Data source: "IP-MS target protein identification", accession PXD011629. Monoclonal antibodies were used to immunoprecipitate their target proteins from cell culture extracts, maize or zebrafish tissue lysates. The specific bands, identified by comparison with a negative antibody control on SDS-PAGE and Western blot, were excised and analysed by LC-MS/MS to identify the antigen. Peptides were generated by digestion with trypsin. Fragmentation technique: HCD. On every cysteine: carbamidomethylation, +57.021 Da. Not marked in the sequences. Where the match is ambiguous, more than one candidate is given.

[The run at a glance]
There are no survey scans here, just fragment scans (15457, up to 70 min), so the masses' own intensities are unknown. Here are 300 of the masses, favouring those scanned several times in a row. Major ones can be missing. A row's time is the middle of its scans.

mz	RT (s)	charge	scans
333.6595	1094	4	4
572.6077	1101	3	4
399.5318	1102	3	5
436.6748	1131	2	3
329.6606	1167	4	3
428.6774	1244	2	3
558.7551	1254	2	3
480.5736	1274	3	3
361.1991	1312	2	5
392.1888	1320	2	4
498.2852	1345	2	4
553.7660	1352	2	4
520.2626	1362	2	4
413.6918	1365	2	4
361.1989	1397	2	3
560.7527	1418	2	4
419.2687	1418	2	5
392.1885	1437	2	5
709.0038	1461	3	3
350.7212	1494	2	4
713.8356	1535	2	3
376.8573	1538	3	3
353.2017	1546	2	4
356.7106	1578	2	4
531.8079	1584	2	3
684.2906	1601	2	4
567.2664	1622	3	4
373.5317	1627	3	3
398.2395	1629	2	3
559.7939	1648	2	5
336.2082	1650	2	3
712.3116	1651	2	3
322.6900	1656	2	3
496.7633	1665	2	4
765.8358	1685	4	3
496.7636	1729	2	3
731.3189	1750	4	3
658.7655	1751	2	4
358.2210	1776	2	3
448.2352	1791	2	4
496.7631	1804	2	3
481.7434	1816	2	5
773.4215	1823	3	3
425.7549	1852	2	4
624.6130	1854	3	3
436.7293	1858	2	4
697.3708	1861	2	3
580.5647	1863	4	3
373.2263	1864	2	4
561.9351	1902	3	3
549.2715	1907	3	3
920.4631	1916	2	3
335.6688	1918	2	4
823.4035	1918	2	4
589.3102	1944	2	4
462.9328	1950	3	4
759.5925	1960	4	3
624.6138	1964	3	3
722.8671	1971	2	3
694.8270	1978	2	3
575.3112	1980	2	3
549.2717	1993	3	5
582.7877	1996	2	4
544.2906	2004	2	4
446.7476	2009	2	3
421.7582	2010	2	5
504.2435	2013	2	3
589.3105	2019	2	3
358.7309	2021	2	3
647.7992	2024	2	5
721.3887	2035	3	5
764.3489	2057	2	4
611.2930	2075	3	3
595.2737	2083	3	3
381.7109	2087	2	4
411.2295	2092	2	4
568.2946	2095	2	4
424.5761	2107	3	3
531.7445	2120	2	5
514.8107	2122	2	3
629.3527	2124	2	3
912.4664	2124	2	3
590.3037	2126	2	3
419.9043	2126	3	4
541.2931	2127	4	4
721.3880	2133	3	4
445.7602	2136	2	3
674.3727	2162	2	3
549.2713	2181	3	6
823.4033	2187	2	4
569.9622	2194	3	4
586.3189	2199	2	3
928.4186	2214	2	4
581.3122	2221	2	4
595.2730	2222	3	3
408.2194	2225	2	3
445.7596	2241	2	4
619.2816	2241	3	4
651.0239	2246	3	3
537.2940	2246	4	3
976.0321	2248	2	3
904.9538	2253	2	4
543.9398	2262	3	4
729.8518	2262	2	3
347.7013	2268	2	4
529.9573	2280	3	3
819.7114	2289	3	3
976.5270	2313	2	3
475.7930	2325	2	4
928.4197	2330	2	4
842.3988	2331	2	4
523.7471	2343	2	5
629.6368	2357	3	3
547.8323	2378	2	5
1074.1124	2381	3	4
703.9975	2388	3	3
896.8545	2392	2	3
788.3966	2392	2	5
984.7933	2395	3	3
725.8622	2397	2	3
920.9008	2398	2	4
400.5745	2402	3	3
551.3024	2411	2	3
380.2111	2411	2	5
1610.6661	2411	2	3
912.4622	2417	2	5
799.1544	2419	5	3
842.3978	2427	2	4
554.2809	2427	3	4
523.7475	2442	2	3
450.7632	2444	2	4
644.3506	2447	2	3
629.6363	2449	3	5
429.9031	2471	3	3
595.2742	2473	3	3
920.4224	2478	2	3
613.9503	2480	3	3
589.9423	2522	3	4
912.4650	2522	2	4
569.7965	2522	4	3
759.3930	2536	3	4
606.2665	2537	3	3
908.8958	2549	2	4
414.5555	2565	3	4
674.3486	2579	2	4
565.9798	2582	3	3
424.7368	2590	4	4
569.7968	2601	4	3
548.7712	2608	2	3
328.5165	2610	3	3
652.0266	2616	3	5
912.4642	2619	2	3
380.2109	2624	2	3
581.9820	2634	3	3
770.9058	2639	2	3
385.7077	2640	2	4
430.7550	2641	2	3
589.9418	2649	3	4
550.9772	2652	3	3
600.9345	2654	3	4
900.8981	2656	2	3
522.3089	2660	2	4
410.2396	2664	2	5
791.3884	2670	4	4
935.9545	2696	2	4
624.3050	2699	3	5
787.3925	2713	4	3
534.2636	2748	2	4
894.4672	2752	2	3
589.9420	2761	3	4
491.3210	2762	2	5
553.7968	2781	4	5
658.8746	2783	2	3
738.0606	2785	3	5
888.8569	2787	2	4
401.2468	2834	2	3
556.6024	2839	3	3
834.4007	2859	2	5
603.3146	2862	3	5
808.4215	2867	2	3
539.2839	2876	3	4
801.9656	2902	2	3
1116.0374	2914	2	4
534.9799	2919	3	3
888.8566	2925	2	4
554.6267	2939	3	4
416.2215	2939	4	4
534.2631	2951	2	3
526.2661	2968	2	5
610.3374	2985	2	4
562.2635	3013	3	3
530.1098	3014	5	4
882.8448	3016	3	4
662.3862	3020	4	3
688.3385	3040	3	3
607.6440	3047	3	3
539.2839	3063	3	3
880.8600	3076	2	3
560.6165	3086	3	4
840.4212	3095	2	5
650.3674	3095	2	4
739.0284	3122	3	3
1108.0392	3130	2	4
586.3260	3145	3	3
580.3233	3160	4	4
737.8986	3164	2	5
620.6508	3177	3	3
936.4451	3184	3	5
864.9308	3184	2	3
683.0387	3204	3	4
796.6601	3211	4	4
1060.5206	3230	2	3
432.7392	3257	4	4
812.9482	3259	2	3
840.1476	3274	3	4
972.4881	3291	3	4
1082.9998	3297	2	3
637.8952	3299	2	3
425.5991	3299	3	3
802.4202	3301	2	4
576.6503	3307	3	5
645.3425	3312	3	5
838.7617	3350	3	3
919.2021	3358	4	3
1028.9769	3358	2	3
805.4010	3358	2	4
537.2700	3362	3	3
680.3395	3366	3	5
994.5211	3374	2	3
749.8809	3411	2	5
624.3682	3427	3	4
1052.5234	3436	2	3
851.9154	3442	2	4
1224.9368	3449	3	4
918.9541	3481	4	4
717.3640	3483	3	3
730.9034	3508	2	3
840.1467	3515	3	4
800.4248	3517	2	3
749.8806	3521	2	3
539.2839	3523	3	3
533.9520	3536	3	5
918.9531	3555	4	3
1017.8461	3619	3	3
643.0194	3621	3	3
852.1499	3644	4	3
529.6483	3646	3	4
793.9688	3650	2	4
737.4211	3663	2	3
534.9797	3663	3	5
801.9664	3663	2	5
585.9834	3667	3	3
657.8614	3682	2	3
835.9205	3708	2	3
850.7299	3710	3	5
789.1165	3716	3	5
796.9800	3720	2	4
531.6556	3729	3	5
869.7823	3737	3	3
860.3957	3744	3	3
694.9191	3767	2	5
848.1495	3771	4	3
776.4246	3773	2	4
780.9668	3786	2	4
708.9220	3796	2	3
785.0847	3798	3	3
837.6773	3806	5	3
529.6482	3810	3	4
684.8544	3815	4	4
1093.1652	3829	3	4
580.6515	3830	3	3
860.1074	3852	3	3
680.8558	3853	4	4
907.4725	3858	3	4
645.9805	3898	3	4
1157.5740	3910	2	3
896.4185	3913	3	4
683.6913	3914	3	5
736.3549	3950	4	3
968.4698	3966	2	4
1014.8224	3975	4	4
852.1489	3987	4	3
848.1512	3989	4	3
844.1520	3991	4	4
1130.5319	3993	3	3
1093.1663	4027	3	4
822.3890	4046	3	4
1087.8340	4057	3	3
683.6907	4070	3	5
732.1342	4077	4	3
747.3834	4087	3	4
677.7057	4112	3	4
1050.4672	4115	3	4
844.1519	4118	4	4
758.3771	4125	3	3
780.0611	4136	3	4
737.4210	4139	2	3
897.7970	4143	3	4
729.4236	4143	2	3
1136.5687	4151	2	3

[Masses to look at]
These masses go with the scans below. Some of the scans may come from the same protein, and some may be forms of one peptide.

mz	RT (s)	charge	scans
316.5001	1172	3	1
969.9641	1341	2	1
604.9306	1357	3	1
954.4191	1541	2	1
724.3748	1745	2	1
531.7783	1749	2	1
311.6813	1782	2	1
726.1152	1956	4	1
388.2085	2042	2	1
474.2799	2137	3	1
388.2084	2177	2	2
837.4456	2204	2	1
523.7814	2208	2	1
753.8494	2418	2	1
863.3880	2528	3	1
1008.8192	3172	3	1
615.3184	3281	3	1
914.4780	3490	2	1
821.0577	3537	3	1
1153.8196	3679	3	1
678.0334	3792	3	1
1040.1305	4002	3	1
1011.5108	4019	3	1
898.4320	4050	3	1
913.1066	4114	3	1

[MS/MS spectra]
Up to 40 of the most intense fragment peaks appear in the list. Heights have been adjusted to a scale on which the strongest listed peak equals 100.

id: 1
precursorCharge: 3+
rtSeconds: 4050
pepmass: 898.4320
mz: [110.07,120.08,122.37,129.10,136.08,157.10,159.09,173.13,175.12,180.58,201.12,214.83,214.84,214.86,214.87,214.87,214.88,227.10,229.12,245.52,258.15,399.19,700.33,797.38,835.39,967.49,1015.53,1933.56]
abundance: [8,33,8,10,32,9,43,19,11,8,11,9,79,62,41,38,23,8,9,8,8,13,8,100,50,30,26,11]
Peptide candidates: no peptide assigned

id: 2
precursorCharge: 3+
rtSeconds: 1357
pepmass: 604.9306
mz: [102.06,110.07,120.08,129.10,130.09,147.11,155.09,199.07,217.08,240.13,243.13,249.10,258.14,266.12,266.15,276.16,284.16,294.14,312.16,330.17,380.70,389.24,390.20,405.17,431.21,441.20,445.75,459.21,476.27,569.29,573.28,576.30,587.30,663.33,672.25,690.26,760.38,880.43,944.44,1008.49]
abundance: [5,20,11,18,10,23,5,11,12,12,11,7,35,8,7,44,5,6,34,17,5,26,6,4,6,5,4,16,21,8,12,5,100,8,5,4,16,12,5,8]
Peptide candidates:
1. EHHN[Deamidated]GNFTDPSSVNEK [65%]
2. EHHNGN[Deamidated]FTDPSSVNEK [20%]
Localization is not certain.
Assignments for the first candidate:
y1 147.11
y2 276.16
y3 390.20
y5 576.30
y6 663.33
y7 760.38
y7^2 380.70
b6 690.26
y1-18 129.10
y1-17 130.09
y2-18 258.14
b2-18 249.10
b6-18 672.25
a1 102.06
immonium H 110.07
immonium F 120.08

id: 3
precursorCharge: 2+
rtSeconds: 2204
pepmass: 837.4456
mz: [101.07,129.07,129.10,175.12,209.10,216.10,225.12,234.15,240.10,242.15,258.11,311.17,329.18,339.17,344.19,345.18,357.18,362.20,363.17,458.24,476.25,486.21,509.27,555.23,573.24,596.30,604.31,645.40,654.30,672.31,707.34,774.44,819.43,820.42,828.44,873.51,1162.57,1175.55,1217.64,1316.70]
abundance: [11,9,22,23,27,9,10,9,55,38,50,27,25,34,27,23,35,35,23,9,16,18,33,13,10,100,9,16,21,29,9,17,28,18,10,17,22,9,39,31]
Peptide candidates:
1. EQVVNETVEKLEQK isolated at M+1 [90%]
Assignments:
y5 645.40
y6 774.44
y7 873.51
y10 1217.64
y11 1316.70
b2 258.11
b3 357.18
y1-18 129.10
b2-18 240.10
b3-18 339.17
a3 329.18
immonium Q 101.07

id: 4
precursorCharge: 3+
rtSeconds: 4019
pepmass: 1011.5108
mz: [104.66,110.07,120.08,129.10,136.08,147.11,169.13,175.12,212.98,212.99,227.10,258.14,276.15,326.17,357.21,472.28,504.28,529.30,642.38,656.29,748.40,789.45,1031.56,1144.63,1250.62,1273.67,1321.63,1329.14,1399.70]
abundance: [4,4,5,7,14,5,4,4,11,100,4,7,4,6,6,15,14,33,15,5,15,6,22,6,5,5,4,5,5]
Peptide candidates:
1. KEVFPFPEVSQDELNEINQFLGPVEK [99%]
Assignments:
y1 147.11
y2 276.15
y4 472.28
y5 529.30
y6 642.38
y7 789.45
y9 1031.56
y10 1144.63
y11 1273.67
b2 258.14
b3 357.21
b4 504.28
b6 748.40
y1-18 129.10
internal-PE 227.10
internal-PEV 326.17
internal-PEVSQD 656.29
immonium F 120.08

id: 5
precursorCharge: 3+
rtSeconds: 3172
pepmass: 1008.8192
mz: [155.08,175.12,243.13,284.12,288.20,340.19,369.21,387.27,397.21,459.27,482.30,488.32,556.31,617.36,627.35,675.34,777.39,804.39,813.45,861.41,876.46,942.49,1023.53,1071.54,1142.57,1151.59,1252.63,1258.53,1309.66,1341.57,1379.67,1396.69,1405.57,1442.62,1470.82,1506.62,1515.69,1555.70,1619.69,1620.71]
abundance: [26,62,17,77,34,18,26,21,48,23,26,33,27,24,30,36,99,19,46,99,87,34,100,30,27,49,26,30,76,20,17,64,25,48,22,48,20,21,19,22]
Peptide candidates:
1. KAENIASVEEAEEDLSGTQFVCETVIR [99%]
Assignments:
y1 175.12
y2 288.20
y3 387.27
y4 488.32
y5 617.36
y6 777.39
y7 876.46
y8 1023.53
y9 1151.59
y10 1252.63
y11 1309.66
y12 1396.69
b5 556.31
b6 627.35
b8 813.45
b9 942.49
b10 1071.54
b11 1142.57
b14 1515.69
y12-17 1379.67
y14-17^2 804.39

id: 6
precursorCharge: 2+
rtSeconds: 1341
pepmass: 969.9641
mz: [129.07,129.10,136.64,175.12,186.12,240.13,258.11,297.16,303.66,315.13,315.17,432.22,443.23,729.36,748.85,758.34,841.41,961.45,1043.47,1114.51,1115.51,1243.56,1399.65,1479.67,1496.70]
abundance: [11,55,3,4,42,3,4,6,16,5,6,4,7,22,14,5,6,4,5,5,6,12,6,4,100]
Peptide candidates:
1. GAEGKPGVEAGQEPAEAGER [99%]
Assignments:
y1 175.12
y4 432.22
y7 729.36
y10 1043.47
y11 1114.51
y12 1243.56
y14 1399.65
y15 1496.70
y15^2 748.85
y17^2 841.41
b2 129.07
b3 258.11
b4 315.13
b5 443.23
y15-17 1479.67
p-17^2 961.45
internal-GK 186.12
internal-EGK-18 297.16
internal-EGK 315.17
y11 iso1 1115.51

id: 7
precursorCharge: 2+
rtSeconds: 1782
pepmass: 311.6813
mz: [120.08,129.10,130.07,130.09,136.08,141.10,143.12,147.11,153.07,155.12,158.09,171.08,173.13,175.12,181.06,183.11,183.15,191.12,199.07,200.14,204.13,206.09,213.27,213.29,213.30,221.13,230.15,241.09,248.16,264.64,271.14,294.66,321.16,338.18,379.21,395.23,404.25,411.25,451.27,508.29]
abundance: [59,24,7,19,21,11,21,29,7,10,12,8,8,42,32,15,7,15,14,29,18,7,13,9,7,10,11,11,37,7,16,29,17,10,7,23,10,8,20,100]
Peptide candidates: not identified

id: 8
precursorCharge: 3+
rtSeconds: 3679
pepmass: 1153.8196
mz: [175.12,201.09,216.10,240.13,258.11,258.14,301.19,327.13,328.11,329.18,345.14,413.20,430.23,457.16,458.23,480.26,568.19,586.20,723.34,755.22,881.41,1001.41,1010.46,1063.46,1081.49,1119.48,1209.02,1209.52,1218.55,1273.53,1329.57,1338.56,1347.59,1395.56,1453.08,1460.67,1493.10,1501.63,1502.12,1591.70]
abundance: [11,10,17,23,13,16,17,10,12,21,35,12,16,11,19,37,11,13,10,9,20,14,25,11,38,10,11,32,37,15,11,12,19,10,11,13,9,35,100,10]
Peptide candidates:
1. LSGAEPDDEEYQEFEEMLEHAESAQDFASR [99%]
Assignments:
y1 175.12
y4 480.26
y6 723.34
y8 881.41
y9 1010.46
y10 1081.49
y11 1218.55
y12 1347.59
y13 1460.67
y14 1591.70
y18^2 1063.46
y20^2 1209.02
y21^2 1273.53
y23^2 1395.56
y24^2 1453.08
y25^2 1501.63
b3 258.14
b4 329.18
b5 458.23
y12-18 1329.57
y25-17^2 1493.10
b3-18 240.13
a4 301.19
a5 430.23
internal-AE 201.09
internal-SGA 216.10
internal-QE 258.11
internal-PDD 328.11
internal-SGAE 345.14
internal-EPDD 457.16
internal-PDDEE 586.20
y25^2 iso1 1502.12

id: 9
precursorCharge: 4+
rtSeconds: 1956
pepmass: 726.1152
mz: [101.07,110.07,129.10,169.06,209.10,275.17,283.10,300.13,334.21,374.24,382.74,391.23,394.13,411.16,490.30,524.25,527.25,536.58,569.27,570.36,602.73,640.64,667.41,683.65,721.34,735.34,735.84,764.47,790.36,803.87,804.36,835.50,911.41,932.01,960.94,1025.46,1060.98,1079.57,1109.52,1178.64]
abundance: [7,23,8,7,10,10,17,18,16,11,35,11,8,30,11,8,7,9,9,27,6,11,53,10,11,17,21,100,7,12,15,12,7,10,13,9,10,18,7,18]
Peptide candidates:
1. QGNQLQMQVHEGHHVVDEAPPPVVGAK [90%]
Assignments:
y3 275.17
y4 374.24
y6 570.36
y7 667.41
y7^2 334.21
y8 764.47
y8^2 382.74
y9 835.50
y11 1079.57
y12 1178.64
b3 300.13
y1-18 129.10
b2-17 169.06
b3-17 283.10
b4-17 411.16
b5-17 524.25
b13-18^2 735.34
b14-18^2 803.87
b14-17^2 804.36
b17-17^2 960.94
b18-17^2 1025.46
b19-17^2 1060.98
a1 101.07
internal-PPPV 391.23
internal-PPPVV 490.30
immonium H 110.07
b13-18^2 iso1 735.84

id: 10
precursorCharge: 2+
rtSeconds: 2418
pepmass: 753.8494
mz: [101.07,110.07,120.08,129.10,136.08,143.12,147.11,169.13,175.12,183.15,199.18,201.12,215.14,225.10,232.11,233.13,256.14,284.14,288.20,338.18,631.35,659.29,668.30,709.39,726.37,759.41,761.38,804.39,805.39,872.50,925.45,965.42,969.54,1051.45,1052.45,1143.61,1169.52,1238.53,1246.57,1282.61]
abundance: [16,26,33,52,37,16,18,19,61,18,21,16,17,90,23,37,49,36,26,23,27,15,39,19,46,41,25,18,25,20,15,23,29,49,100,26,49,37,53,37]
Peptide candidates:
1. M[Oxidation]LPDCLSAEGELR [90%]
Assignments:
y1 175.12
y2 288.20
y7 761.38
y11 1246.57
a2 233.13

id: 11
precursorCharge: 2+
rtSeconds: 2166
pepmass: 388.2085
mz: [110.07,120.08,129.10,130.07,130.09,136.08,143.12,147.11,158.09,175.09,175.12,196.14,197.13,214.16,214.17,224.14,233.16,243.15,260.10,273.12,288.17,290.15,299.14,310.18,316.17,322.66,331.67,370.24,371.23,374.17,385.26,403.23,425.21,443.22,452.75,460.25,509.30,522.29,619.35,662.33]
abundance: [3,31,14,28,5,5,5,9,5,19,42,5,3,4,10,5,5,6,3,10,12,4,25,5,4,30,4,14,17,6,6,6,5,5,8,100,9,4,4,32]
Peptide candidates:
1. FPAAVDR [55%]
Assignments:
y1 175.12
y2 290.15
y4 460.25
b3 316.17
y1-17 158.09
y2-17 273.12
y4-17 443.22
a3 288.17
immonium F 120.08

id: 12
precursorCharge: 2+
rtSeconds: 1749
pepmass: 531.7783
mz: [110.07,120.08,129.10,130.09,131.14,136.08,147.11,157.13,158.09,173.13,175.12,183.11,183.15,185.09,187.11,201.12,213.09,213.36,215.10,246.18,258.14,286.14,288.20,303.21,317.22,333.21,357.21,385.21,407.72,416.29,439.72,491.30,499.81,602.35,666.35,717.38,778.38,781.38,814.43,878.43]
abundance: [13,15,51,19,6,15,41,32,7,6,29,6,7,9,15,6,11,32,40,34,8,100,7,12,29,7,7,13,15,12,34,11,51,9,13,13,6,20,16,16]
Peptide candidates:
1. ALPDSM[Oxidation]VSVK [99%]
Assignments:
y1 147.11
y2 246.18
y3 333.21
y6 666.35
y7 781.38
y8 878.43
y8^2 439.72
y1-18 129.10
y1-17 130.09
y6-64 602.35
y7-64 717.38
y8-64 814.43
y8-64^2 407.72
a2 157.13

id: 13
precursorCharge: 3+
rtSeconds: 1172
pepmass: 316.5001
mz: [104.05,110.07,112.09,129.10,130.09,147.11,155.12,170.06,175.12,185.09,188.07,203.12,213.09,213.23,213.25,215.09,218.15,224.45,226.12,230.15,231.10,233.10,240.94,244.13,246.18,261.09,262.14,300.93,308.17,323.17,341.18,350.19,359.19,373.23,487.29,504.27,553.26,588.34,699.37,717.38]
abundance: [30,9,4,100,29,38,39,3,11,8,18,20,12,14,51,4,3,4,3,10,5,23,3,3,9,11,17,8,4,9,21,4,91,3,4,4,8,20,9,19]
Peptide candidates:
1. VMETKPDK [99%]
Assignments:
y1 147.11
y2 262.14
y3 359.19
y4 487.29
y5 588.34
y6 717.38
y1-18 129.10
y1-17 130.09
y2-18 244.13
y3-18 341.18
y6-18 699.37
y6-18^2 350.19
a2 203.12
internal-PD-28 185.09
internal-PD 213.09
internal-TK 230.15
internal-ET 231.10
internal-ME-28 233.10
internal-ME 261.09
immonium M 104.05

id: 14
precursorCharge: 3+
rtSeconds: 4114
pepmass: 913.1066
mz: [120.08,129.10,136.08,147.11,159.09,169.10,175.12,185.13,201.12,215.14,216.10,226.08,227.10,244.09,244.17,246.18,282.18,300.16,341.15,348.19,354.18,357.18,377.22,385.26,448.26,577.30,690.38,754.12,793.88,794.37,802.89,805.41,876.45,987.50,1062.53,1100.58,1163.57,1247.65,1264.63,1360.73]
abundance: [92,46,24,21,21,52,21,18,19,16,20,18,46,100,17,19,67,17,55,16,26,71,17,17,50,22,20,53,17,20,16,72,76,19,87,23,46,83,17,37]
Peptide candidates:
1. NEIQSFLVSDPENTTWADIEAMVK [99%]
Assignments:
y1 147.11
y2 246.18
y3 377.22
y4 448.26
y5 577.30
y6 690.38
y7 805.41
y8 876.45
y9 1062.53
y10 1163.57
y11 1264.63
y14^2 802.89
b2 244.09
b3 357.18
y1-18 129.10
y14-18^2 793.88
y14-17^2 794.37
b2-18 226.08
a2 216.10
internal-PE 227.10
internal-ADI 300.16
internal-PEN 341.15
internal-SFL 348.19
immonium F 120.08
immonium W 159.09

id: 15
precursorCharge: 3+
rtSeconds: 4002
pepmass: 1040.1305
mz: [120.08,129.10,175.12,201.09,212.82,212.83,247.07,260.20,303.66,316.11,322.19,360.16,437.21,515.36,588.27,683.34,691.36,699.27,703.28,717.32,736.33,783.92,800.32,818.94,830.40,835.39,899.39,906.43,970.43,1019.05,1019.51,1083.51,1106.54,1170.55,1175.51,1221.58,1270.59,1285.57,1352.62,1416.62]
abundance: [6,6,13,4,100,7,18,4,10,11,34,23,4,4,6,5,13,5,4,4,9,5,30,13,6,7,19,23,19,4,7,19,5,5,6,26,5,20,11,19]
Peptide candidates: unknown

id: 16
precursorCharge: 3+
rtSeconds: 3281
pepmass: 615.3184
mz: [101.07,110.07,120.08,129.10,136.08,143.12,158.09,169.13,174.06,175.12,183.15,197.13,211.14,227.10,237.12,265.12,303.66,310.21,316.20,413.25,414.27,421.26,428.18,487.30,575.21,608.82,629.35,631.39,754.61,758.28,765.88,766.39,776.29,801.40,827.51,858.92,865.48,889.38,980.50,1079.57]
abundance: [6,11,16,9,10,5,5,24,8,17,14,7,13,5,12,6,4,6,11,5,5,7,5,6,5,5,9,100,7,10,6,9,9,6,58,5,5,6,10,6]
Peptide candidates:
1. TYYM[Oxidation]SGGLQPVPIVFR [99%]
Assignments:
y1 175.12
y3 421.26
y5 631.39
y5^2 316.20
y7 827.51
b2 265.12
b3 428.18
b4 575.21
b7 776.29
b8 889.38
y1-17 158.09
b7-18 758.28
a2 237.12
internal-PV-28 169.13
internal-PI-28 183.15
internal-PV 197.13
internal-PI 211.14
internal-VPI 310.21
immonium Q 101.07
immonium F 120.08
immonium Y 136.08

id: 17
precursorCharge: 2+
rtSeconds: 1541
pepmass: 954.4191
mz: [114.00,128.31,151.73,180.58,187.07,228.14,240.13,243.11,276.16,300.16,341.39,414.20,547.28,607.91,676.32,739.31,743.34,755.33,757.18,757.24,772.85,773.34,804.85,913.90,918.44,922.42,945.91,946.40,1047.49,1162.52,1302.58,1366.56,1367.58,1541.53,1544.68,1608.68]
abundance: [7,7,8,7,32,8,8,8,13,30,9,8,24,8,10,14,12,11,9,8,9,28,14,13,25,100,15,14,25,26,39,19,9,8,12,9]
Peptide candidates:
1. DAINQGM[Oxidation]DEELERDEK [99%]
Assignments:
y2 276.16
y4 547.28
y5 676.32
y7 918.44
y8 1047.49
y9 1162.52
y13 1608.68
y13^2 804.85
b2 187.07
b3 300.16
b4 414.20
y11-64 1302.58
y12-17^2 739.31
y13-64 1544.68
y13-64^2 772.85
p-64^2 922.42
p-17^2 945.91
internal-IN 228.14
internal-NQ 243.11

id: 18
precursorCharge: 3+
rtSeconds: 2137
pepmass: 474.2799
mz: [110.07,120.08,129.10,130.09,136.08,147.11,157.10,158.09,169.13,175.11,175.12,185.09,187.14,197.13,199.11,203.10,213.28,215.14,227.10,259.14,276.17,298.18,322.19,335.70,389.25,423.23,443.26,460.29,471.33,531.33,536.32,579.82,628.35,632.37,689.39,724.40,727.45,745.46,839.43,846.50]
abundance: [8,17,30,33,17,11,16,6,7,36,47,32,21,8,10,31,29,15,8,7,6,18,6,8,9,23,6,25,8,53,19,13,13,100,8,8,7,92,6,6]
Peptide candidates: no peptide assigned

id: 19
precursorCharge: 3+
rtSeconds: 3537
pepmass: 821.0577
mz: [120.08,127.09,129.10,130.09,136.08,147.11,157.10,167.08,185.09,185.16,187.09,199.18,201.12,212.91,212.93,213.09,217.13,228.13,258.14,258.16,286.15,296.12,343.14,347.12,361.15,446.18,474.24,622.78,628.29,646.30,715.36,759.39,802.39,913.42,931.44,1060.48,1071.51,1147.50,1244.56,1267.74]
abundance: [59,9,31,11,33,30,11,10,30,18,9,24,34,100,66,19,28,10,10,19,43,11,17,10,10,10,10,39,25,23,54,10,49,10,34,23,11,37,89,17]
Peptide candidates:
1. VWCSIIVDPFPSEESPDNIEK [99%]
Assignments:
y1 147.11
y6 715.36
y7 802.39
y8 931.44
y9 1060.48
y10 1147.50
y11 1244.56
y11^2 622.78
b2 286.15
b3 446.18
b5 646.30
b6 759.39
y1-18 129.10
y1-17 130.09
y2-18 258.14
y8-18 913.42
b5-18 628.29
a2 258.16
internal-PS-28 157.10
internal-PS-18 167.08
internal-PS 185.09
internal-SI 201.12
internal-DP 213.09
internal-NI 228.13
internal-CSI-18 343.14
internal-WC 347.12
internal-CSI 361.15
internal-CSII 474.24
immonium F 120.08

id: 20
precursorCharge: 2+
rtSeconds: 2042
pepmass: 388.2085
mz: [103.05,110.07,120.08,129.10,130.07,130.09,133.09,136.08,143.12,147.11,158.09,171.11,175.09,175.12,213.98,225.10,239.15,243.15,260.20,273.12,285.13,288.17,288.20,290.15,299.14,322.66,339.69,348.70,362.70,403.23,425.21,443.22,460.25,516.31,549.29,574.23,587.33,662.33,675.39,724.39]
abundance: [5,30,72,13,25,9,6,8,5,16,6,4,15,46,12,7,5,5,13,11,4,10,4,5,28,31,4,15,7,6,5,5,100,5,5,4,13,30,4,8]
Peptide candidates:
1. FPAGDLR [85%]
Assignments:
y1 175.12
y2 288.20
y3 403.23
y4 460.25
y1-17 158.09
y4-17 443.22
a3 288.17
immonium F 120.08

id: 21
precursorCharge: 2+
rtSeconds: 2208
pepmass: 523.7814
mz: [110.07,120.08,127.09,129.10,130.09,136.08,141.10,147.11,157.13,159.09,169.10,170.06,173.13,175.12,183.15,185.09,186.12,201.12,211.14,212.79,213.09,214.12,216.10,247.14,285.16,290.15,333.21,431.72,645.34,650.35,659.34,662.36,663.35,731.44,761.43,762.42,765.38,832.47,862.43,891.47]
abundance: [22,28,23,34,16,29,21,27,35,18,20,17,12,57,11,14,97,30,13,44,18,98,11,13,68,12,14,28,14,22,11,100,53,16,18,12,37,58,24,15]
Compared with scan 12, this peptide measures about 15.99 Da lighter. The peaks in common include that scan's y1 and y3. Moved by the same mass, divided by the ion's charge: scan 12's y6 to 650.35, y7 to 765.38, y8 to 862.43, y8^2 to 431.72.
Peptide candidates:
1. ALPDSMVSVK [99%]
Assignments:
y1 147.11
y3 333.21
y6 650.35
y7 765.38
y8 862.43
y8^2 431.72
y1-18 129.10
y1-17 130.09
a2 157.13

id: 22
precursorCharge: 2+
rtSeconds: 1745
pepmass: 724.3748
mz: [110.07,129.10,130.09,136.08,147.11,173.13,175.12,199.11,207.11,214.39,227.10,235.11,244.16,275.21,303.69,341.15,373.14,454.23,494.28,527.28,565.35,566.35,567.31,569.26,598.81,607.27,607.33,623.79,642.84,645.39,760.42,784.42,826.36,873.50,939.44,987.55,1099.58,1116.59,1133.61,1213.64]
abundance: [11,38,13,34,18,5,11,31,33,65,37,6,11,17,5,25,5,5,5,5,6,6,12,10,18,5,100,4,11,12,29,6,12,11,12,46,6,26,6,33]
Peptide candidates:
1. YAPENLDEQIKK [99%]
Assignments:
y1 147.11
y2 275.21
y5 645.39
y6 760.42
y7 873.50
y8 987.55
y8^2 494.28
y9 1116.59
y10 1213.64
y10^2 607.33
y11^2 642.84
b2 235.11
y1-18 129.10
y1-17 130.09
y10-17^2 598.81
a2 207.11
internal-PE-28 199.11
internal-PE 227.10
internal-PEN 341.15
internal-DEQ 373.14
internal-PENL 454.23
internal-PENLD 569.26
immonium Y 136.08

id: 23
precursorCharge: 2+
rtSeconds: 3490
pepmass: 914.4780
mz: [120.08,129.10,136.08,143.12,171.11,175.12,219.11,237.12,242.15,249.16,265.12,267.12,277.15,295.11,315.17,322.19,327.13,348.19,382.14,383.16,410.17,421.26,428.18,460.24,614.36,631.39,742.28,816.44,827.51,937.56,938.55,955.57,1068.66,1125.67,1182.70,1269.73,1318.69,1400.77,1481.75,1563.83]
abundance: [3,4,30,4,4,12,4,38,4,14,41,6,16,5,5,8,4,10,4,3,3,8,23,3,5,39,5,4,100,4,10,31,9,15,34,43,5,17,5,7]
Relative to scan 16, the neutral mass is about 15.99 Da lighter. Shared peaks include scan 16's b2, b3, y1, y3, y5 and y7.
Peptide candidates:
1. TYYMSGGLQPVPIVFR [99%]
Assignments:
y1 175.12
y2 322.19
y3 421.26
y5 631.39
y7 827.51
y8 955.57
y9 1068.66
y10 1125.67
y11 1182.70
y12 1269.73
y13 1400.77
y14 1563.83
b2 265.12
b3 428.18
y5-17 614.36
y8-17 938.55
b3-18 410.17
b7-18 742.28
a2 237.12
internal-GL-28 143.12
internal-GL 171.11
internal-LQ 242.15
internal-YM-28 267.12
internal-YM 295.11
internal-SGGL 315.17
internal-YY 327.13
internal-YMS 382.14
immonium F 120.08
immonium Y 136.08

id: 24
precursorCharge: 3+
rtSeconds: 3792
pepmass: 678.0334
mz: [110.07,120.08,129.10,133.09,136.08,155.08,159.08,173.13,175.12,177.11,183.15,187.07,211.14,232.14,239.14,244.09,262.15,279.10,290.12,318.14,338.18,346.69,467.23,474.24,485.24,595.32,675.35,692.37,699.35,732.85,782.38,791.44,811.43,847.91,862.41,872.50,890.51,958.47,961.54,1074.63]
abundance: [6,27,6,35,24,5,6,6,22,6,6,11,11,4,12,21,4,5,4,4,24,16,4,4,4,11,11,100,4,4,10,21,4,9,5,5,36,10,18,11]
Peptide candidates:
1. DAGAGLLAAAM[Oxidation]IAVVPGYISR [99%]
Assignments:
y1 175.12
y2 262.15
y5 595.32
y6 692.37
y6^2 346.69
y7 791.44
y8 890.51
y9 961.54
y10 1074.63
b2 187.07
b3 244.09
b6 485.24
b10 811.43
b11 958.47
y6-17 675.35
y8-18 872.50
b6-18 467.23
a2 159.08
internal-PG 155.08
internal-AAM[Oxidation] 290.12
internal-PGY 318.14
immonium Y 136.08

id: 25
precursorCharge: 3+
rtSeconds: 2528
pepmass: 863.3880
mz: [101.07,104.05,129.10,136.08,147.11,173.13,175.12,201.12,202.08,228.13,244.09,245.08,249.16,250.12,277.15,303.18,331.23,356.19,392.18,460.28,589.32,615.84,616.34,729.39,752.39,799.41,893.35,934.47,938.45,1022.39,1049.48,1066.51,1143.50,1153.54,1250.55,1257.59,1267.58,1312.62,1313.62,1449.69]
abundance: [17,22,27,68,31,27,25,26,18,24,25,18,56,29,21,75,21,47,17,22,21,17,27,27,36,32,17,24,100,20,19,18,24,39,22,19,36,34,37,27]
Peptide candidates:
1. YLDEENEEVSINSQGEYEEALK [99%]
Assignments:
y1 147.11
y3 331.23
y4 460.28
y5 589.32
y6 752.39
y8 938.45
y9 1066.51
y10 1153.54
y11 1267.58
b2 277.15
b3 392.18
b7 893.35
b8 1022.39
y1-18 129.10
y9-17 1049.48
y11-17 1250.55
y13-18 1449.69
a2 249.16
internal-SI-28 173.13
internal-SI 201.12
internal-NS 202.08
internal-IN 228.13
internal-EN 244.09
internal-DE 245.08
immonium Q 101.07
immonium Y 136.08

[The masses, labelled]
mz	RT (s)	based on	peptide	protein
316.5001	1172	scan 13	VMETKPDK	UFD1
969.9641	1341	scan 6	GAEGKPGVEAGQEPAEAGER	NBR1
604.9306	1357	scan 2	EHHN[Deamidated]GNFTDPSSVNEK (site uncertain)	VMP1
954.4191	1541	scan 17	DAINQGM[Oxidation]DEELERDEK	PDHB
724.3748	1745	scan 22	YAPENLDEQIKK	ACAD9
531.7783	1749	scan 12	ALPDSM[Oxidation]VSVK	NBR1
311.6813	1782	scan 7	not assigned	-
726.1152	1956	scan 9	QGNQLQMQVHEGHHVVDEAPPPVVGAK	NBR1
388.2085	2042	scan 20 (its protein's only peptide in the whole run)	FPAGDLR	Cytochrome P450 72A14 (A0A3L6FCB6) (rests on one peptide)
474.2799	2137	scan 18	not assigned	-
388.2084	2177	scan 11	FPAAVDR (uncertain)	-
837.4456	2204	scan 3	EQVVNETVEKLEQK isolated at M+1	NBR1
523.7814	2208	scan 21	ALPDSMVSVK	NBR1
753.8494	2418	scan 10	M[Oxidation]LPDCLSAEGELR	NUDT8
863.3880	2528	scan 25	YLDEENEEVSINSQGEYEEALK	NBR1
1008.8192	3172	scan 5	KAENIASVEEAEEDLSGTQFVCETVIR	NBR1
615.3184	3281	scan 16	TYYM[Oxidation]SGGLQPVPIVFR	PDHB
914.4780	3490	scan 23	TYYMSGGLQPVPIVFR	PDHB
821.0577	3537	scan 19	VWCSIIVDPFPSEESPDNIEK	NBR1
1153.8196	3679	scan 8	LSGAEPDDEEYQEFEEMLEHAESAQDFASR	VMP1
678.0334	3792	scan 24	DAGAGLLAAAM[Oxidation]IAVVPGYISR	STT3A
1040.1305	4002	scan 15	not assigned	-
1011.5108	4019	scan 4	KEVFPFPEVSQDELNEINQFLGPVEK	ACAD9
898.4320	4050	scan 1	not assigned	-
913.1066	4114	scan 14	NEIQSFLVSDPENTTWADIEAMVK	NBR1

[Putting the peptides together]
- Scans 2 and 8: 2 peptides of Vacuole membrane protein 1 (VMP1, Q96GC9, Homo sapiens). These scans cover residues 18-33 and 214-243 of its 406 residues.
- Scans 3, 5, 6, 9, 12, 14, 19, 21 and 25: 8 peptides of Next to BRCA1 gene 1 protein (NBR1, Q14596, Homo sapiens). These scans cover residues 13-36, 48-69, 74-100, 163-176, 472-492, 618-627, 629-655 and 763-782 of its 966 residues.
- Scans 4 and 22: 2 peptides of Complex I assembly factor ACAD9, mitochondrial (ACAD9, Q9H845, Homo sapiens). These scans cover residues 51-76 and 589-600 of its 621 residues.
- Scans 16, 17 and 23: 2 peptides of Pyruvate dehydrogenase E1 component subunit beta, mitochondrial (PDHB, P11177, Homo sapiens). These scans cover residues 37-52 and 130-145 of its 359 residues.